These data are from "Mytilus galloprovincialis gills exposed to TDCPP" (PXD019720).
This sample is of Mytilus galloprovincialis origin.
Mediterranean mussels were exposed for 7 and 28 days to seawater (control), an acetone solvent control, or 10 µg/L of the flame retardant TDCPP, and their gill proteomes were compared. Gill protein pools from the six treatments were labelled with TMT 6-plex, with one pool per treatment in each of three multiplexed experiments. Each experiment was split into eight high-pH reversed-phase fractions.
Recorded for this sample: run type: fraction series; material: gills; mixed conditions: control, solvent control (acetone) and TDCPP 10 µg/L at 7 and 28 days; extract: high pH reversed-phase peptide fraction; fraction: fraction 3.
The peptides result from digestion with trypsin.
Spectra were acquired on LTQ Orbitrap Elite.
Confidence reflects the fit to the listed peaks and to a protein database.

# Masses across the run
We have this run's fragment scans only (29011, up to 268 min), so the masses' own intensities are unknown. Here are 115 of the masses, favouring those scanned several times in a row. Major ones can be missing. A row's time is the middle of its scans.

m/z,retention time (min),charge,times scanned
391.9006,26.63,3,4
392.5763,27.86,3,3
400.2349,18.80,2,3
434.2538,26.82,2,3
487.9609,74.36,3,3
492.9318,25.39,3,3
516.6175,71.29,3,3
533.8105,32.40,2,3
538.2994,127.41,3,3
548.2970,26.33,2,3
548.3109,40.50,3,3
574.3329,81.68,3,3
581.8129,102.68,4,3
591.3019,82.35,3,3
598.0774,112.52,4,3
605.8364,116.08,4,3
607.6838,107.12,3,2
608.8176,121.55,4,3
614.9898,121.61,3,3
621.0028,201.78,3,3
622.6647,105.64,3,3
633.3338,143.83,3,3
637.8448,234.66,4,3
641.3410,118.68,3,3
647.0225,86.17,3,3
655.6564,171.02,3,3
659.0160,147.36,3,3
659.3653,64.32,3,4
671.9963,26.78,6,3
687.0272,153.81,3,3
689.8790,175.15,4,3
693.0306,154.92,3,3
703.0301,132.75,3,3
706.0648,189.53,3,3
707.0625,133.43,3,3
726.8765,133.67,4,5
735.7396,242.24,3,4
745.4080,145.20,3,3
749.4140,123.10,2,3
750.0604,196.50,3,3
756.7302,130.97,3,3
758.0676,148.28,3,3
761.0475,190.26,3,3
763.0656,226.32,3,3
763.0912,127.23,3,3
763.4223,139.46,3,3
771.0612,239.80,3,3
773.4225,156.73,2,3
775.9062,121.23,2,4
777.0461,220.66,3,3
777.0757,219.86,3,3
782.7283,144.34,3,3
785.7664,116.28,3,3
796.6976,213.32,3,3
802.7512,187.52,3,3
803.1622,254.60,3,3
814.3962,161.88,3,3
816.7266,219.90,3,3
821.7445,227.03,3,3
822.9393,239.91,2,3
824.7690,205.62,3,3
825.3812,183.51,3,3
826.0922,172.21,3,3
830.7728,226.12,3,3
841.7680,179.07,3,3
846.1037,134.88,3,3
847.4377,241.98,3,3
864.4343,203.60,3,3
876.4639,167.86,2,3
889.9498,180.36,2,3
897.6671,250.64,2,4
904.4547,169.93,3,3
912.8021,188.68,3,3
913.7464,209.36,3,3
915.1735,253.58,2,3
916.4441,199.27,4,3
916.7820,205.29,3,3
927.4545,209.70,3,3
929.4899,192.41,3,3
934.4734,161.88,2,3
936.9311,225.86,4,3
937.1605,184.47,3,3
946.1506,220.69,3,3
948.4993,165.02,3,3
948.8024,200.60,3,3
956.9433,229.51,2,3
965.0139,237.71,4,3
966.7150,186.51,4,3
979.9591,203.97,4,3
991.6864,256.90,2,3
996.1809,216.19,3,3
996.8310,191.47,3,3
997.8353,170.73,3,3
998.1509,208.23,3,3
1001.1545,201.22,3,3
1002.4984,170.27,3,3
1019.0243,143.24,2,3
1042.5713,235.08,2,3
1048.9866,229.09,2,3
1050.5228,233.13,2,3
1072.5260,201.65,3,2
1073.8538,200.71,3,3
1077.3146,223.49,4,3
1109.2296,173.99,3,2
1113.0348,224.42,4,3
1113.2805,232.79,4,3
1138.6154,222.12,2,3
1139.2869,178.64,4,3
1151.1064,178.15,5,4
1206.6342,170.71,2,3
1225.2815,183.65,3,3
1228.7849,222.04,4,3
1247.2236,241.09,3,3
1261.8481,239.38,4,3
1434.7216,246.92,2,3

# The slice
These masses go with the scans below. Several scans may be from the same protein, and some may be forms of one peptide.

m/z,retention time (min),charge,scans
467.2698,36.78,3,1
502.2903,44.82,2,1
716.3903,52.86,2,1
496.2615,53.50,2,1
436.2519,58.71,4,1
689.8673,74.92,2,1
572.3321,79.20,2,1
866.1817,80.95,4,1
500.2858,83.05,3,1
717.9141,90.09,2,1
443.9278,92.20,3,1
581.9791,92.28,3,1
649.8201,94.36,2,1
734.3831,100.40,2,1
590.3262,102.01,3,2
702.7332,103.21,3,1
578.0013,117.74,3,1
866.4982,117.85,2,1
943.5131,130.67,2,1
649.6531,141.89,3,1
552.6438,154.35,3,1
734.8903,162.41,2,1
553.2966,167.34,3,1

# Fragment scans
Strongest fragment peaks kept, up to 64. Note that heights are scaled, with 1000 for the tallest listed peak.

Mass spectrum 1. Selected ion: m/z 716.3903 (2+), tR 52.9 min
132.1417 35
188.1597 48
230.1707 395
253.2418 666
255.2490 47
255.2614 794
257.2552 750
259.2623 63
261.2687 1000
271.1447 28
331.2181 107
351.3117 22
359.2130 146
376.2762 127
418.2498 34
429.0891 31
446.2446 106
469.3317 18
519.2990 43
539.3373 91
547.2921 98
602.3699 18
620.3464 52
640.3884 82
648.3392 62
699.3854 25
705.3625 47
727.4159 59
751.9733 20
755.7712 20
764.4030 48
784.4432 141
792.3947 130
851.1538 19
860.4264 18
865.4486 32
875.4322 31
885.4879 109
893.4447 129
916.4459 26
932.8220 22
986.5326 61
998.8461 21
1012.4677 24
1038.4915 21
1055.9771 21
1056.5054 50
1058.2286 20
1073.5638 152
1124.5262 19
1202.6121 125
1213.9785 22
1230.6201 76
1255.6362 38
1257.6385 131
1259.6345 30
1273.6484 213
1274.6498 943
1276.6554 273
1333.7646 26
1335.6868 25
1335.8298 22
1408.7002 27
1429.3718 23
Leading candidate: [TMT6plex]-ESTTGSTYK[TMT6plex] (confidence 99%)
Marked peaks:
- y1, 376.2762
- y2, 539.3373
- y3, 640.3884
- y4, 727.4159
- y5, 784.4432
- y6, 885.4879
- y7, 986.5326
- y8, 1073.5638
- b1, 359.2130
- b2, 446.2446
- b3, 547.2921
- b4, 648.3392
- b5, 705.3625
- b6, 792.3947
- b7, 893.4447
- b8, 1056.5054
- b7-H2O, 875.4322
- b8-H2O, 1038.4915
- a1, 331.2181
- a2, 418.2498
- a3, 519.2990
- a4, 620.3464
- a6, 764.4030
- a7, 865.4486
- intact tag, 230.1707

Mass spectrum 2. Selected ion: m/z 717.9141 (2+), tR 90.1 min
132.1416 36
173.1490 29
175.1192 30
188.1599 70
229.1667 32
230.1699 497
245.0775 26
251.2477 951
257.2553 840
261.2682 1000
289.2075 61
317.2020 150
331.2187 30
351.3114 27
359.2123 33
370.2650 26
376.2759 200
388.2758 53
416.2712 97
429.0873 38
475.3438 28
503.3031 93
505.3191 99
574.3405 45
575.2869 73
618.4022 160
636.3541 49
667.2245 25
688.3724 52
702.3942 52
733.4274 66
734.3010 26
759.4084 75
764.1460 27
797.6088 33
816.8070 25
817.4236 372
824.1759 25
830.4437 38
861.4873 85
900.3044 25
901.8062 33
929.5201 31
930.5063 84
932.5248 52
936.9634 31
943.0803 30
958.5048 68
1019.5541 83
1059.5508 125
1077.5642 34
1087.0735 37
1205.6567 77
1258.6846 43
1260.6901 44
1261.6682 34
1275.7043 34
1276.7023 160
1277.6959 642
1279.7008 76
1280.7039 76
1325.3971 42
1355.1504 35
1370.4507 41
Leading candidate: [TMT6plex]-SVSAQDLEK[TMT6plex] (confidence 99%)
Marked peaks:
- y1, 376.2759
- y2, 505.3191
- y3, 618.4022
- y4, 733.4274
- y5, 861.4873
- y6, 932.5248
- y7, 1019.5541
- b1, 317.2020
- b2, 416.2712
- b3, 503.3031
- b4, 574.3405
- b5, 702.3942
- b6, 817.4236
- b7, 930.5063
- b8, 1059.5508
- a1, 289.2075
- a2, 388.2758
- intact tag, 230.1699

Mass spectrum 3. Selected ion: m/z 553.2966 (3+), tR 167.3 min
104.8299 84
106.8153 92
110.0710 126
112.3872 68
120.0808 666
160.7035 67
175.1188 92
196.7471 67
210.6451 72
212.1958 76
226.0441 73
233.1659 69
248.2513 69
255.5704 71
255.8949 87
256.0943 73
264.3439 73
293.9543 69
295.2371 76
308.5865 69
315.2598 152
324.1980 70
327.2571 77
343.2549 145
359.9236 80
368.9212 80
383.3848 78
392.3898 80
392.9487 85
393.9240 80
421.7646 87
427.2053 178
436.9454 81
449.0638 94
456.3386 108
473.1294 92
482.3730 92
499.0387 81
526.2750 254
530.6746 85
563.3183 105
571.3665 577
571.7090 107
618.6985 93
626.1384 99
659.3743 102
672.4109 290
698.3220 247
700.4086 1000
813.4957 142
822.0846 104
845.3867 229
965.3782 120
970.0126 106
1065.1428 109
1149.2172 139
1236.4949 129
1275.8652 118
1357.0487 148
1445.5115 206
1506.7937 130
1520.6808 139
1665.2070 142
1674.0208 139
Leading candidate: [TMT6plex]-LIDELFGDVHDR (confidence 99%)
Marked peaks:
- y1, 175.1188
- y3, 427.2053
- y4, 526.2750
- y6, 698.3220
- y7, 845.3867
- b1, 343.2549
- b2, 456.3386
- b3, 571.3665
- b4, 700.4086
- b5, 813.4957
- a1, 315.2598
- a4, 672.4109
- imm H, 110.0710
- imm F, 120.0808

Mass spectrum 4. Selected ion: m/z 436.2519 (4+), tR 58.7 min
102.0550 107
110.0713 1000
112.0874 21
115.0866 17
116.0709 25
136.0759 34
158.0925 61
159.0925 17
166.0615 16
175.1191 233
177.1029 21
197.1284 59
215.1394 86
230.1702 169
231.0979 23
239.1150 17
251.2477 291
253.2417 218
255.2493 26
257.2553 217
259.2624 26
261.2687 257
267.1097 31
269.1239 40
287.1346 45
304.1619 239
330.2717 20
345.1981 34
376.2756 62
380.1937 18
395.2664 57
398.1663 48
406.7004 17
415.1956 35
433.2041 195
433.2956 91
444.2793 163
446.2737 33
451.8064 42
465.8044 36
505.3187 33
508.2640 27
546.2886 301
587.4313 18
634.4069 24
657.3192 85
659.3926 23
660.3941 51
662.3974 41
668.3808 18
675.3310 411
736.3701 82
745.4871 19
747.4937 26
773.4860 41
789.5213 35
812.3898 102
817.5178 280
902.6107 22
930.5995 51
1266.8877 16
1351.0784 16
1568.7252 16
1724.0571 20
Leading candidate: [TMT6plex]-K[TMT6plex]TEIHEIEER (confidence 99%)
Marked peaks:
- y1, 175.1191
- y2, 304.1619
- y3, 433.2041
- y4, 546.2886
- y5, 675.3310
- y6, 812.3898
- y6^2, 406.7004
- b1, 587.4313
- b3, 817.5178
- b4, 930.5995
- b4^2, 465.8044
- y1-NH3, 158.0925
- y2-NH3, 287.1346
- y3-H2O, 415.1956
- y5-H2O, 657.3192
- a3, 789.5213
- a4, 902.6107
- internal TE, 231.0979
- internal HE-CO, 239.1150
- internal HE, 267.1097
- internal EIH, 380.1937
- imm E, 102.0550
- imm H, 110.0713
- imm R-NH3, 112.0874
- intact tag, 230.1702

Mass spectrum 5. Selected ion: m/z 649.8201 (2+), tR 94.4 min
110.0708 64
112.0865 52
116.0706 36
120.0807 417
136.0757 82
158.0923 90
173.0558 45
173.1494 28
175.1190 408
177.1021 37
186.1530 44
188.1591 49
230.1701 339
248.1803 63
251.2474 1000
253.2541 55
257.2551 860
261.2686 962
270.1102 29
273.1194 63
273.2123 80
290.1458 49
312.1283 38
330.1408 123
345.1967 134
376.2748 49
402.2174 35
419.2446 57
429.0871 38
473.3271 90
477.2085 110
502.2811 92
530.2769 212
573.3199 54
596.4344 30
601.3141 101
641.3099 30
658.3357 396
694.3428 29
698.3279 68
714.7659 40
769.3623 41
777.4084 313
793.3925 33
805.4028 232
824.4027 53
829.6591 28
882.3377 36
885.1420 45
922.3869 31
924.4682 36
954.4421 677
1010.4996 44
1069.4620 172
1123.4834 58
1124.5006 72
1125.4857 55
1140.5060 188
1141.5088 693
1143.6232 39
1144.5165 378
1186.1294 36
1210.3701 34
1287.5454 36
Leading candidate: [TMT6plex]-DGQAGFFGDR (confidence 75%)
Marked peaks:
- y1, 175.1190
- y2, 290.1458
- y5, 641.3099
- y6, 698.3279
- y7, 769.3623
- y9, 954.4421
- b1, 345.1967
- b2, 402.2174
- b3, 530.2769
- b4, 601.3141
- b5, 658.3357
- b6, 805.4028
- y1-NH3, 158.0923
- y2-NH3, 273.1194
- y3-NH3, 330.1408
- y4-NH3, 477.2085
- a3, 502.2811
- a4, 573.3199
- a6, 777.4084
- imm R-NH3, 112.0865
- imm F, 120.0807
- intact tag, 230.1701

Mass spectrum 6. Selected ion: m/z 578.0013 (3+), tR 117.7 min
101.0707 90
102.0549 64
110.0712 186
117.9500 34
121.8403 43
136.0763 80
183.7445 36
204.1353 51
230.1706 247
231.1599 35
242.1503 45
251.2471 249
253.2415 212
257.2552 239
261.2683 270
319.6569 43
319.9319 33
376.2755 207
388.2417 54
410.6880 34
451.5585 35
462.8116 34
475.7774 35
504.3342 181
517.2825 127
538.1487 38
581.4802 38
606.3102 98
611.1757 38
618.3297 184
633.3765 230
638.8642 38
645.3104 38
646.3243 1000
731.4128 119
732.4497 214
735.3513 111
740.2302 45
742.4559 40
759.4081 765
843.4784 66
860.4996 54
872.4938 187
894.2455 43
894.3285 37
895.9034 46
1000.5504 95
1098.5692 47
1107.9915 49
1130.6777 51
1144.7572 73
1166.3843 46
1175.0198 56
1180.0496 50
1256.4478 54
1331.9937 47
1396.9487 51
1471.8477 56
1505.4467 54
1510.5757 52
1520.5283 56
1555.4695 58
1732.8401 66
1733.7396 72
Leading candidate: [TMT6plex]-ASEEILQVEQK[TMT6plex] (confidence 99%)
Marked peaks:
- y1, 376.2755
- y2, 504.3342
- y3, 633.3765
- y4, 732.4497
- y5, 860.4996
- b2, 388.2417
- b3, 517.2825
- b4, 646.3243
- b5, 759.4081
- b6, 872.4938
- b7, 1000.5504
- y5-NH3, 843.4784
- a4, 618.3297
- a5, 731.4128
- internal LQ, 242.1503
- imm Q, 101.0707
- imm E, 102.0549
- intact tag, 230.1706

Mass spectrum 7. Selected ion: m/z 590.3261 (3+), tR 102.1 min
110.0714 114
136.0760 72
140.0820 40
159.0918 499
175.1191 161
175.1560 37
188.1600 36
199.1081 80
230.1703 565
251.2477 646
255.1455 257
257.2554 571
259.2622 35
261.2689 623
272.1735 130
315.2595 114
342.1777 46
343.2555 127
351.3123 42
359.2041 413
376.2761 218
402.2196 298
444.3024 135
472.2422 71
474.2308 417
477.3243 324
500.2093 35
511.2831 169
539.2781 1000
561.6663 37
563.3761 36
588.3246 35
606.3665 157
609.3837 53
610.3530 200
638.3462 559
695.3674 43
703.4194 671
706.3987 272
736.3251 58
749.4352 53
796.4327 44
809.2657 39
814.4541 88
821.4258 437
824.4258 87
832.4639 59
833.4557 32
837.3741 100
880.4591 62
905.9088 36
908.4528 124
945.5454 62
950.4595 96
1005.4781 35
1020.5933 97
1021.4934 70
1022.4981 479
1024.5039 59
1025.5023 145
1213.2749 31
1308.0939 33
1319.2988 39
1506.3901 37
Leading candidate: [TMT6plex]-GDHVWLEPETK[TMT6plex] (confidence 99%)
Marked peaks:
- y1, 376.2761
- y2, 477.3243
- y3, 606.3665
- y4, 703.4194
- y5, 832.4639
- y6, 945.5454
- b2, 402.2196
- b3, 539.2781
- b4, 638.3462
- b5, 824.4258
- y5-H2O, 814.4541
- a3, 511.2831
- a4, 610.3530
- a5, 796.4327
- imm H, 110.0714
- imm W, 159.0918
- intact tag, 230.1703

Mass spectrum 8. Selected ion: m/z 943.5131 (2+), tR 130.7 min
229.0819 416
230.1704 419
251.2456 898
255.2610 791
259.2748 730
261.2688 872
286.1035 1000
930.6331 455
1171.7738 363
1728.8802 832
Leading candidate: [Acetyl]-ADGANEDLQTAILK[TMT6plex]R (confidence 90%)
Marked peaks:
- y6, 930.6331
- y8, 1171.7738
- b2, 229.0819
- b3, 286.1035
- intact tag, 230.1704

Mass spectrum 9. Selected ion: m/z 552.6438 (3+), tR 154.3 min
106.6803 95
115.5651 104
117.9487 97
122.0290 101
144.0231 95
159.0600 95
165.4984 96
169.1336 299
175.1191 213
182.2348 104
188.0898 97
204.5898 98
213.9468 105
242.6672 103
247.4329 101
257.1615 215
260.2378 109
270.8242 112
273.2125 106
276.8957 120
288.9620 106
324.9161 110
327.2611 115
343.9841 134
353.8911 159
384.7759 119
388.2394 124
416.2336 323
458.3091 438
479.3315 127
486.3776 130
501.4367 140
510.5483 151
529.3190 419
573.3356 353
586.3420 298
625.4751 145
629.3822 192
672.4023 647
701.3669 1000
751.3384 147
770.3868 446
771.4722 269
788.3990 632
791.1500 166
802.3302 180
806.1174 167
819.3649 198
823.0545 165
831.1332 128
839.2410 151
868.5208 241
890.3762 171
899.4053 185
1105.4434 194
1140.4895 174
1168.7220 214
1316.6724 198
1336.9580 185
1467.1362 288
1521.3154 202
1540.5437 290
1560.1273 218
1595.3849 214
Leading candidate: [TMT6plex]-DALGDSPVVDAIVR (confidence 99%)
Marked peaks:
- y1, 175.1191
- y4, 458.3091
- y5, 573.3356
- y6, 672.4023
- y7, 771.4722
- y8, 868.5208
- b2, 416.2336
- b3, 529.3190
- b4, 586.3420
- b5, 701.3669
- b6, 788.3990
- y2-NH3, 257.1615
- b6-H2O, 770.3868
- a2, 388.2394

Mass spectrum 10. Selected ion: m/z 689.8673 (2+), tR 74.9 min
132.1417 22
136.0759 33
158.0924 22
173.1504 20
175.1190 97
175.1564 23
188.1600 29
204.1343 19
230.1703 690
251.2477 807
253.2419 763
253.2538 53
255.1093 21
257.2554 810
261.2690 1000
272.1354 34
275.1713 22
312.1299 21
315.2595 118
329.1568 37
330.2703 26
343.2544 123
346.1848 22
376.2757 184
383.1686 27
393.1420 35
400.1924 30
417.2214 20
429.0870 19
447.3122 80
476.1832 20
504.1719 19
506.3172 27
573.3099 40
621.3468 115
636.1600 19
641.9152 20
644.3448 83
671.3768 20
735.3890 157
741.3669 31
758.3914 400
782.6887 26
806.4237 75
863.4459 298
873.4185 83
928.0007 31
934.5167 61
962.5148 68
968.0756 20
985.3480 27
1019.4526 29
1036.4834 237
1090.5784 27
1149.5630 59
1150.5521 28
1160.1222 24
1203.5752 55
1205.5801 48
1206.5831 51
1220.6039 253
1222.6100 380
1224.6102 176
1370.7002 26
Leading candidate: [TMT6plex]-IYDNAGVAGNR (confidence 99%)
Marked peaks:
- y1, 175.1190
- y3, 346.1848
- y4, 417.2214
- y6, 573.3099
- y7, 644.3448
- y8, 758.3914
- y9, 873.4185
- y10, 1036.4834
- b1, 343.2544
- b2, 506.3172
- b3, 621.3468
- b4, 735.3890
- b5, 806.4237
- b6, 863.4459
- b7, 962.5148
- b9, 1090.5784
- y1-NH3, 158.0924
- y2-NH3, 272.1354
- y3-NH3, 329.1568
- y4-NH3, 400.1924
- y8-NH3, 741.3669
- y10-NH3, 1019.4526
- a1, 315.2595
- a7, 934.5167
- internal YDN, 393.1420
- imm Y, 136.0759
- intact tag, 230.1703

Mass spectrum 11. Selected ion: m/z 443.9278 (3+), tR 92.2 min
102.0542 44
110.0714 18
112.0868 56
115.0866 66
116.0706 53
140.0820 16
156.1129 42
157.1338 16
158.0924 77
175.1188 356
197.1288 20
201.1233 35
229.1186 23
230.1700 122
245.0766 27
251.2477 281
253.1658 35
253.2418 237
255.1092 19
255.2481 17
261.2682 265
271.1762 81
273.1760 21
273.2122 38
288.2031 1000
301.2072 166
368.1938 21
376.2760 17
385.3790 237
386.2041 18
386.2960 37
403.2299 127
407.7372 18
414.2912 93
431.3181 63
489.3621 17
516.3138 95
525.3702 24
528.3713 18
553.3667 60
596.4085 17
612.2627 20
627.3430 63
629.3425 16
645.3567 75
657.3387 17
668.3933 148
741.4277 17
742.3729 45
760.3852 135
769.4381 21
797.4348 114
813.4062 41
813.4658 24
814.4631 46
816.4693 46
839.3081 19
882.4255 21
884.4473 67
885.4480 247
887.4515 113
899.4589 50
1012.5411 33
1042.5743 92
Leading candidate: [TMT6plex]-ALRDELDLR (confidence 99%)
Marked peaks:
- y1, 175.1188
- y2, 288.2031
- y3, 403.2299
- y4, 516.3138
- y5, 645.3567
- y6, 760.3852
- b1, 301.2072
- b2, 414.2912
- b5, 814.4631
- b5^2, 407.7372
- b7, 1042.5743
- y1-NH3, 158.0924
- y2-NH3, 271.1762
- y3-NH3, 386.2041
- y5-H2O, 627.3430
- y6-H2O, 742.3729
- y7-NH3, 899.4589
- y8-NH3, 1012.5411
- b3-NH3, 553.3667
- b4-NH3, 668.3933
- b5-NH3, 797.4348
- a1, 273.2122
- a2, 386.2960
- internal LD-CO, 201.1233
- internal LD, 229.1186
- internal DE, 245.0766
- imm E, 102.0542
- imm R-NH3, 112.0868
- intact tag, 230.1700

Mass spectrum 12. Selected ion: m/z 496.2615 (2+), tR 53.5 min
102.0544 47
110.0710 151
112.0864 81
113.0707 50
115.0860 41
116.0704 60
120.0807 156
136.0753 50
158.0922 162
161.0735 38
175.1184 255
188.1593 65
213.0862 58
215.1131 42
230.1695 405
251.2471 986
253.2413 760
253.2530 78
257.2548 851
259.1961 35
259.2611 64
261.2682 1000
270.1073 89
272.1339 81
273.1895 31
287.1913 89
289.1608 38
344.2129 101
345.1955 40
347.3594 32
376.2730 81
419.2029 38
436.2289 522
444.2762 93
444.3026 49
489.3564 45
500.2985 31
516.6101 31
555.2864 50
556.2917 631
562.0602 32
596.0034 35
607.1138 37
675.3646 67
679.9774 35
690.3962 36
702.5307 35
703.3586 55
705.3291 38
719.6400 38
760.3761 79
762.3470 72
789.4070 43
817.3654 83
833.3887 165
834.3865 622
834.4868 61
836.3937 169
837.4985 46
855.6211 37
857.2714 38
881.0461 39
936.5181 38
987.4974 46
Leading candidate: [TMT6plex]-GGPDFGGR (confidence 98%)
Marked peaks:
- y1, 175.1184
- y3, 289.1608
- y4, 436.2289
- y7, 705.3291
- b1, 287.1913
- b2, 344.2129
- b4, 556.2917
- b5, 703.3586
- b6, 760.3761
- y1-NH3, 158.0922
- y2-NH3, 215.1131
- y3-NH3, 272.1339
- y4-NH3, 419.2029
- a1, 259.1961
- a5, 675.3646
- internal GPD, 270.1073
- imm R-NH3, 112.0864
- imm F, 120.0807
- intact tag, 230.1695

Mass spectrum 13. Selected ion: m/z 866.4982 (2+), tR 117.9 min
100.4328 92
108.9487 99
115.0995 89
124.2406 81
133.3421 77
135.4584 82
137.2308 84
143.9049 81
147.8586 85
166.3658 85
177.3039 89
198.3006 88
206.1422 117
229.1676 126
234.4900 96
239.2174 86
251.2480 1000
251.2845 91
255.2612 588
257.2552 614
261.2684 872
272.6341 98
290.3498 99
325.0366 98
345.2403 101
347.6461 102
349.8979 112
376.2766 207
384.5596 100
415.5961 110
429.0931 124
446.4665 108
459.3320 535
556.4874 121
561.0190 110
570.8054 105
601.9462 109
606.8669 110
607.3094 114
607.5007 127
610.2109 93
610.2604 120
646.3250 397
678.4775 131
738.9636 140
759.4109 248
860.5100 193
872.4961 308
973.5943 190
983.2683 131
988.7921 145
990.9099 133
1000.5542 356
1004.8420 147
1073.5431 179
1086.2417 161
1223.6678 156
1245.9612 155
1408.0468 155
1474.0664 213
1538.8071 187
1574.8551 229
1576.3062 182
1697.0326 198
The same neutral mass as scan 6, at another charge and at about the same time. The peaks in common include that scan's b4, b5, b6, b7, y1 and y5.
Leading candidate: [TMT6plex]-ASEEILQVEQK[TMT6plex] (confidence 98%)
Marked peaks:
- y1, 376.2766
- y5, 860.5100
- y6, 973.5943
- b4, 646.3250
- b5, 759.4109
- b6, 872.4961
- b7, 1000.5542

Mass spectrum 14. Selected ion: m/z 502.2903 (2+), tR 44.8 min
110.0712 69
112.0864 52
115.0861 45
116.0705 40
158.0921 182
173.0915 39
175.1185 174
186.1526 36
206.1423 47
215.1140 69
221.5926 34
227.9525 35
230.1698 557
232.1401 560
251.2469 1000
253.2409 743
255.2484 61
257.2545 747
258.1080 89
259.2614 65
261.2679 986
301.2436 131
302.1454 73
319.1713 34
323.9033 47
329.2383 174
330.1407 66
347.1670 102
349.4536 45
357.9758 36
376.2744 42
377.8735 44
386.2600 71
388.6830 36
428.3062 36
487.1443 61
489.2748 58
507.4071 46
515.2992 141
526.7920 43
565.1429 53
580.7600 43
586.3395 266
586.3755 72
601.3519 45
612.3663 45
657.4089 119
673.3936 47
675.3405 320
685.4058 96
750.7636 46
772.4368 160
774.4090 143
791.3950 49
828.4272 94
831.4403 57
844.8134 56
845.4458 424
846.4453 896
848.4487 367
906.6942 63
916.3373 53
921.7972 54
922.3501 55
Leading candidate: [TMT6plex]-VGEAVSGR (confidence 99%)
Marked peaks:
- y1, 175.1185
- y2, 232.1401
- y3, 319.1713
- y5, 489.2748
- y7, 675.3405
- b1, 329.2383
- b2, 386.2600
- b3, 515.2992
- b4, 586.3395
- b5, 685.4058
- b6, 772.4368
- y1-NH3, 158.0921
- y2-NH3, 215.1140
- y3-NH3, 302.1454
- a1, 301.2436
- a5, 657.4089
- internal GEA, 258.1080
- imm R-NH3, 112.0864
- intact tag, 230.1698

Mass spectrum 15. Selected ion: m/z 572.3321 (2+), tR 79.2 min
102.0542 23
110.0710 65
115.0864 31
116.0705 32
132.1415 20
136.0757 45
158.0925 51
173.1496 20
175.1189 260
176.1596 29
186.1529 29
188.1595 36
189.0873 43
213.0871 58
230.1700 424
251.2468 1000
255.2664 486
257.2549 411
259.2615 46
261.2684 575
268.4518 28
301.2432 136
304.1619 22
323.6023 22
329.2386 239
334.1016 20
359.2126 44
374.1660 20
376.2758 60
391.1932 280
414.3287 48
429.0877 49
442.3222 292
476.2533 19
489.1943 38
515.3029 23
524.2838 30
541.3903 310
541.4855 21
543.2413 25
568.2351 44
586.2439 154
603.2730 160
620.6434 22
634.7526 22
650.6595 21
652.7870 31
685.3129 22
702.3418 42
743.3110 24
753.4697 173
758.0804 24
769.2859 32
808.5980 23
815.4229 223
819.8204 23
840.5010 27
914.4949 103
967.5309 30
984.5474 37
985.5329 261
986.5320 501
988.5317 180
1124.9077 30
Leading candidate: [TMT6plex]-VIVPDSER (confidence 99%)
Marked peaks:
- y1, 175.1189
- y2, 304.1619
- y3, 391.1932
- y5, 603.2730
- y6, 702.3418
- y7, 815.4229
- b1, 329.2386
- b2, 442.3222
- b3, 541.3903
- b5, 753.4697
- b6, 840.5010
- y1-NH3, 158.0925
- y3-NH3, 374.1660
- y4-NH3, 489.1943
- y5-NH3, 586.2439
- y6-NH3, 685.3129
- a1, 301.2432
- a2, 414.3287
- imm E, 102.0542
- intact tag, 230.1700

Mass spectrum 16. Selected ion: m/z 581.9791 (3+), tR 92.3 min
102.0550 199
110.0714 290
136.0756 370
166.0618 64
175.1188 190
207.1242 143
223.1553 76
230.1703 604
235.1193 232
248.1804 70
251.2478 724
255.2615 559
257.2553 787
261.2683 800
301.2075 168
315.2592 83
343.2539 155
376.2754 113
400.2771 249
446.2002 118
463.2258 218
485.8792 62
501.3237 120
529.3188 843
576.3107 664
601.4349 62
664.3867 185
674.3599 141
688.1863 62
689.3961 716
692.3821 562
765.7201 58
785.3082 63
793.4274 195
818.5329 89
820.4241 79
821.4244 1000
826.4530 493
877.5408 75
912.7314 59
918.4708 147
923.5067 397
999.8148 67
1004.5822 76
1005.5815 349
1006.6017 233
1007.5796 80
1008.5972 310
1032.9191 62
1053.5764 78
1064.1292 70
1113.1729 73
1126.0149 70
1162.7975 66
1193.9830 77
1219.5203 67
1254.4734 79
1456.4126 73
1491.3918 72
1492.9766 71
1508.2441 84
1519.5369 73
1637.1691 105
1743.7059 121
Leading candidate: [TMT6plex]-AVEYEPHILNSSR (confidence 99%)
Marked peaks:
- y1, 175.1188
- y4, 463.2258
- y5, 576.3107
- y6, 689.3961
- y7, 826.4530
- y8, 923.5067
- b1, 301.2075
- b2, 400.2771
- b3, 529.3188
- b4, 692.3821
- b5, 821.4244
- b6, 918.4708
- y4-NH3, 446.2002
- a3, 501.3237
- a4, 664.3867
- a5, 793.4274
- internal PH-CO, 207.1242
- internal PH, 235.1193
- imm E, 102.0550
- imm H, 110.0714
- imm Y, 136.0756
- intact tag, 230.1703

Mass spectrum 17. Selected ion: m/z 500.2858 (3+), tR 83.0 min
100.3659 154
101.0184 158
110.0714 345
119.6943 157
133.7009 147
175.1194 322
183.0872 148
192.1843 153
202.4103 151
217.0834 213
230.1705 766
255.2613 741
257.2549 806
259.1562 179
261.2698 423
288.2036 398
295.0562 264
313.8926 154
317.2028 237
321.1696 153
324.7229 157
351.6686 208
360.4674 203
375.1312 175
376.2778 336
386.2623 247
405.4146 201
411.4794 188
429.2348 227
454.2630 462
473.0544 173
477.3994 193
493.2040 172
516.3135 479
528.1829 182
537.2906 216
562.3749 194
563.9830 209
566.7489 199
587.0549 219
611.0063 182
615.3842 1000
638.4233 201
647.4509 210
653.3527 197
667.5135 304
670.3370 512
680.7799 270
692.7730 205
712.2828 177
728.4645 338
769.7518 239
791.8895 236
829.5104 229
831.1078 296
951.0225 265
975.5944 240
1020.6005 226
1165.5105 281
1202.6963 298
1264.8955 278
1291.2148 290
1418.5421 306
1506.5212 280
Leading candidate: [TMT6plex]-SHTDTIVVELR (confidence 99%)
Marked peaks:
- y1, 175.1194
- y2, 288.2036
- y4, 516.3135
- y5, 615.3842
- y6, 728.4645
- y7, 829.5104
- b1, 317.2028
- b2, 454.2630
- b4, 670.3370
- internal DTIV, 429.2348
- imm H, 110.0714
- intact tag, 230.1705

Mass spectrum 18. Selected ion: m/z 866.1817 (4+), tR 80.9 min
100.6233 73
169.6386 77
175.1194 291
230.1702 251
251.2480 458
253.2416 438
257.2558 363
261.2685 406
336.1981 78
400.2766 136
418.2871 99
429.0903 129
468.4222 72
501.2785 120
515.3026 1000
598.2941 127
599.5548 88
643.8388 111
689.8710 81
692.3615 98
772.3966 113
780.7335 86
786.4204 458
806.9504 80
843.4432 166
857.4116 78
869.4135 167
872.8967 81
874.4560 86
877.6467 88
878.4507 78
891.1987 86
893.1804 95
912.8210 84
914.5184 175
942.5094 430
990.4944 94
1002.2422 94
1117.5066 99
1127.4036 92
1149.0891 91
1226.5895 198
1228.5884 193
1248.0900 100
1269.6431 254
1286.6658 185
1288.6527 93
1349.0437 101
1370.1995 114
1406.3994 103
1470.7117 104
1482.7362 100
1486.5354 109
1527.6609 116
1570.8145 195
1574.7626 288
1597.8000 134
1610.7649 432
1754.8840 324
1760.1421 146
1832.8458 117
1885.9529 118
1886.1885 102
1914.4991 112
Leading candidate: no peptide assigned

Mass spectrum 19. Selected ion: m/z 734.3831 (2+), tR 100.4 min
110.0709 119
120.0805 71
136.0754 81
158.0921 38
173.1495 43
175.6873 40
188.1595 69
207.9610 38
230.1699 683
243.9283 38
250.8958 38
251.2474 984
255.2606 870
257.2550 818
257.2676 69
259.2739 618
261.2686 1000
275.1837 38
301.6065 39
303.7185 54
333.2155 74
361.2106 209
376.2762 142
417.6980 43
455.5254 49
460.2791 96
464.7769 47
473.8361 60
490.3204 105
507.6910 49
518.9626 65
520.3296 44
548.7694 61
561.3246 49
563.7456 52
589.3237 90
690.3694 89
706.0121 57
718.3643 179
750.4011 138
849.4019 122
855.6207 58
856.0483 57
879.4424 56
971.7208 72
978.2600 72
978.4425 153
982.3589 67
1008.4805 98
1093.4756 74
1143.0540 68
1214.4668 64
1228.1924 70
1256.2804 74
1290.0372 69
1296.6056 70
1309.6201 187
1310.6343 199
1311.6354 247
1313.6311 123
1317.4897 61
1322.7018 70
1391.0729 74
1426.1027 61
Leading candidate: [TMT6plex]-MVEEMENK[TMT6plex] (confidence 99%)
Marked peaks:
- y1, 376.2762
- y2, 490.3204
- y4, 750.4011
- y5, 879.4424
- y6, 1008.4805
- b1, 361.2106
- b2, 460.2791
- b3, 589.3237
- b4, 718.3643
- b5, 849.4019
- b6, 978.4425
- a1, 333.2155
- a3, 561.3246
- a4, 690.3694
- intact tag, 230.1699

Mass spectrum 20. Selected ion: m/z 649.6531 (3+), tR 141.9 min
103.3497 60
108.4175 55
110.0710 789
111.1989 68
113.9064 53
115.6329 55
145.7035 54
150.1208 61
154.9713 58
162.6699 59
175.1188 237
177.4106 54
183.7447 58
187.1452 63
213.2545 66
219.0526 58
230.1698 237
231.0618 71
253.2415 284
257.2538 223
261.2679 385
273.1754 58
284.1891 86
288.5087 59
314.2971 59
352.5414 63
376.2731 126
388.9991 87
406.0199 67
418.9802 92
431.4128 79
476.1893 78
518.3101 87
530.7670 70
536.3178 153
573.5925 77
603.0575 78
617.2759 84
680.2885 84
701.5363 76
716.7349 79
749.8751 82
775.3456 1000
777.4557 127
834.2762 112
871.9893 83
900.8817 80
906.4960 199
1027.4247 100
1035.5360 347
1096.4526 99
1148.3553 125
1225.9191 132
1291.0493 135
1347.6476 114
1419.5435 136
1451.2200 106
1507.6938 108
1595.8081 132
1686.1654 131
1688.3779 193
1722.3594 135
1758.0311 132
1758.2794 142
Leading candidate: [TMT6plex]-WDEDHEEQLTLFR (confidence 90%)
Marked peaks:
- y1, 175.1188
- y4, 536.3178
- y6, 777.4557
- y7, 906.4960
- y8, 1035.5360
- b4, 775.3456
- y4-H2O, 518.3101
- imm H, 110.0710
- intact tag, 230.1698

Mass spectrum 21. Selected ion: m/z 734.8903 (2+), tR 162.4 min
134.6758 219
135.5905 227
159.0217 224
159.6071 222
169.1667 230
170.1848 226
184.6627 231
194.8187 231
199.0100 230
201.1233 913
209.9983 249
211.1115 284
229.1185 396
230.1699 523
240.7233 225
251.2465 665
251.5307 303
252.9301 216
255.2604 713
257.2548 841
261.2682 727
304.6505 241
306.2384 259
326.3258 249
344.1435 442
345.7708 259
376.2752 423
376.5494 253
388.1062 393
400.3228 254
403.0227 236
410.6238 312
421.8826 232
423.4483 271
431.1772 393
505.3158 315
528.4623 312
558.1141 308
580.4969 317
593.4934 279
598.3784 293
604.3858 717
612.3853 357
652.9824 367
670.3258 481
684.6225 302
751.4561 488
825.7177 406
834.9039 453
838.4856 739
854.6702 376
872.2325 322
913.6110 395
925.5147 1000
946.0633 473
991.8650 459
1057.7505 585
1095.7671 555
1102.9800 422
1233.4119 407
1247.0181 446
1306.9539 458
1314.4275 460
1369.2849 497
Leading candidate: DLDSLSSFVEK[TMT6plex] (confidence 99%)
Marked peaks:
- y1, 376.2752
- y2, 505.3158
- y3, 604.3858
- y4, 751.4561
- y5, 838.4856
- y6, 925.5147
- b2, 229.1185
- b3, 344.1435
- b4, 431.1772
- b2-H2O, 211.1115
- a2, 201.1233
- intact tag, 230.1699

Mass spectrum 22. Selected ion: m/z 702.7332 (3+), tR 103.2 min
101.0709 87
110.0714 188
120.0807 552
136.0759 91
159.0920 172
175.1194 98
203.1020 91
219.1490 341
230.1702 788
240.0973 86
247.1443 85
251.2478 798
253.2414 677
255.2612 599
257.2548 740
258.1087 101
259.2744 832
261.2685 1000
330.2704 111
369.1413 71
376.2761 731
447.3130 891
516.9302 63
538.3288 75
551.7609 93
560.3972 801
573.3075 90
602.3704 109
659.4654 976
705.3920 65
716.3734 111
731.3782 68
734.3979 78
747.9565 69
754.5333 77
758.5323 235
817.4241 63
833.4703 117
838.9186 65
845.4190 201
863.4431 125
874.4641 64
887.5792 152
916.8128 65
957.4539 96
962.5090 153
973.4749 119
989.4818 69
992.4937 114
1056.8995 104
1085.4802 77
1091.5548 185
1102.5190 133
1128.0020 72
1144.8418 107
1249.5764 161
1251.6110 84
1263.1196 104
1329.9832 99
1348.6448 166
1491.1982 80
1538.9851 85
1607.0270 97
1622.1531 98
Leading candidate: VFNDK[TMT6plex]EEQEVVIAK[TMT6plex] (confidence 99%)
Marked peaks:
- y1, 376.2761
- y2, 447.3130
- y3, 560.3972
- y4, 659.4654
- y5, 758.5323
- y6, 887.5792
- b2, 247.1443
- b5, 833.4703
- b6, 962.5090
- b7, 1091.5548
- b9, 1348.6448
- a2, 219.1490
- internal NDK[TMT6plex]E, 716.3734
- internal DK[TMT6plex]EE, 731.3782
- imm Q, 101.0709
- imm F, 120.0807
- intact tag, 230.1702

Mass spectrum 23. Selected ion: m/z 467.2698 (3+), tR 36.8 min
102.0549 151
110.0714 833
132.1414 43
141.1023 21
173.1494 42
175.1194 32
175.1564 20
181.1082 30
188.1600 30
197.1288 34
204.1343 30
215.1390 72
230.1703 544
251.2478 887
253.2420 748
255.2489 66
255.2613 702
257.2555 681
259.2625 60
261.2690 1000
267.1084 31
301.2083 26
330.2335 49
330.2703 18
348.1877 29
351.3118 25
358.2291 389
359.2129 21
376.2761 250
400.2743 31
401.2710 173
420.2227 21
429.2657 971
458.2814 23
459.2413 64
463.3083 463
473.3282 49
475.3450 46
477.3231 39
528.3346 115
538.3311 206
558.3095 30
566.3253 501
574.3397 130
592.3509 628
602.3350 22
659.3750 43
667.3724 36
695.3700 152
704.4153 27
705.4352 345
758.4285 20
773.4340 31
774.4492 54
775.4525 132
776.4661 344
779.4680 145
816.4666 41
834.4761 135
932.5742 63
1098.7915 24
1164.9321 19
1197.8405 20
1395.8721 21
Leading candidate: [TMT6plex]-QAHEIESK[TMT6plex] (confidence 99%)
Marked peaks:
- y1, 376.2761
- y2, 463.3083
- y3, 592.3509
- y4, 705.4352
- y5, 834.4761
- b1, 358.2291
- b2, 429.2657
- b3, 566.3253
- b4, 695.3700
- b4^2, 348.1877
- y3-H2O, 574.3397
- y5-H2O, 816.4666
- a1, 330.2335
- a2, 401.2710
- a3, 538.3311
- a4, 667.3724
- internal HE, 267.1084
- imm E, 102.0549
- imm H, 110.0714
- intact tag, 230.1703

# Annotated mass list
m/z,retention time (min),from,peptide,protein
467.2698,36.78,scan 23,[TMT6plex]-QAHEIESK[TMT6plex],Dynein regulatory complex subunit 4 (A0A8B6FMQ5)
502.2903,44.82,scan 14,[TMT6plex]-VGEAVSGR,Uncharacterized protein (A0A8B6D982)
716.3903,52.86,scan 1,[TMT6plex]-ESTTGSTYK[TMT6plex],Uncharacterized protein (A0A8B6D982)
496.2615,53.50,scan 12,[TMT6plex]-GGPDFGGR,Speckle targeted PIP5K1A-regulated poly(A) polymerase (A0A8B6EVB3)
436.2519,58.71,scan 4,[TMT6plex]-K[TMT6plex]TEIHEIEER,Dynein regulatory complex subunit 4 (A0A8B6FMQ5)
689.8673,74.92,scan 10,[TMT6plex]-IYDNAGVAGNR,RING-type E3 ubiquitin transferase (A0A8B6CCB1)
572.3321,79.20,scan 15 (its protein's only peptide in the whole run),[TMT6plex]-VIVPDSER,Hemicentin (A0A8B6E448) (rests on one peptide)
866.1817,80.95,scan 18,unknown,-
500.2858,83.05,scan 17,[TMT6plex]-SHTDTIVVELR,Outer dense fiber protein 2 (A0A8B6FSY5)
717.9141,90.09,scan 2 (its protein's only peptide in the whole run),[TMT6plex]-SVSAQDLEK[TMT6plex],Spastin/Vps4 C-terminal domain-containing protein (A0A8B6C7X5) (rests on one peptide)
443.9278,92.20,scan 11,[TMT6plex]-ALRDELDLR,Dynein regulatory complex subunit 4 (A0A8B6FMQ5)
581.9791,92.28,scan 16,[TMT6plex]-AVEYEPHILNSSR,Speckle targeted PIP5K1A-regulated poly(A) polymerase (A0A8B6EVB3)
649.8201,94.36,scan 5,[TMT6plex]-DGQAGFFGDR (uncertain),-
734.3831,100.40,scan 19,[TMT6plex]-MVEEMENK[TMT6plex],F-actin-capping protein subunit beta (A0A8B6EAL5)
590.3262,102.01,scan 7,[TMT6plex]-GDHVWLEPETK[TMT6plex],Myosin VII (A0A8B6H951)
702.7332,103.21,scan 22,VFNDK[TMT6plex]EEQEVVIAK[TMT6plex],Thioredoxin domain-containing protein 5 (A0A8B6BT38)
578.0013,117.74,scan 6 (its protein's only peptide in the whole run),[TMT6plex]-ASEEILQVEQK[TMT6plex],Template-activating factor I (A0A8B6DC85) (rests on one peptide)
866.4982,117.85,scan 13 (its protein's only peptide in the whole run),[TMT6plex]-ASEEILQVEQK[TMT6plex],Template-activating factor I (A0A8B6DC85) (rests on one peptide)
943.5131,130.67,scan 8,[Acetyl]-ADGANEDLQTAILK[TMT6plex]R,Uncharacterized protein (A0A8B6FD77)
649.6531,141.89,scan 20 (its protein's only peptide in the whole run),[TMT6plex]-WDEDHEEQLTLFR,RRM domain-containing protein (A0A8B6EEL2) (rests on one peptide)
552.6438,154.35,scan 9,[TMT6plex]-DALGDSPVVDAIVR,RING-type E3 ubiquitin transferase (A0A8B6CCB1)
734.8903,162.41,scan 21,DLDSLSSFVEK[TMT6plex],Thioredoxin domain-containing protein 5 (A0A8B6BT38)
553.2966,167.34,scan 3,[TMT6plex]-LIDELFGDVHDR,Myosin VII (A0A8B6H951)

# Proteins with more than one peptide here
- Scans 1 and 14: 2 peptides of Uncharacterized protein (MGAL_10B071818, A0A8B6D982). These scans cover residues 492-499 and 566-574 of its 580 residues.
- Scans 3 and 7: 2 peptides of Myosin VII (MGAL_10B076755, A0A8B6H951). These scans cover residues 15-25 and 945-956 of its 2182 residues.
- Scans 4, 11 and 23: 3 peptides of Dynein regulatory complex subunit 4 (MGAL_10B047056, A0A8B6FMQ5). These scans cover residues 472-479, 486-494 and 496-505 of its 769 residues.
- Scans 9 and 10: 2 peptides of RING-type E3 ubiquitin transferase (MGAL_10B063918, A0A8B6CCB1). These scans cover residues 518-528 and 1033-1046 of its 1340 residues.
- Scans 12 and 16: 2 peptides of Speckle targeted PIP5K1A-regulated poly(A) polymerase (MGAL_10B014408, A0A8B6EVB3). These scans cover residues 110-122 and 254-261 of its 978 residues.
- Scans 21 and 22: 2 peptides of Thioredoxin domain-containing protein 5 (MGAL_10B041593, A0A8B6BT38). These scans cover residues 69-82 and 496-506 of its 517 residues.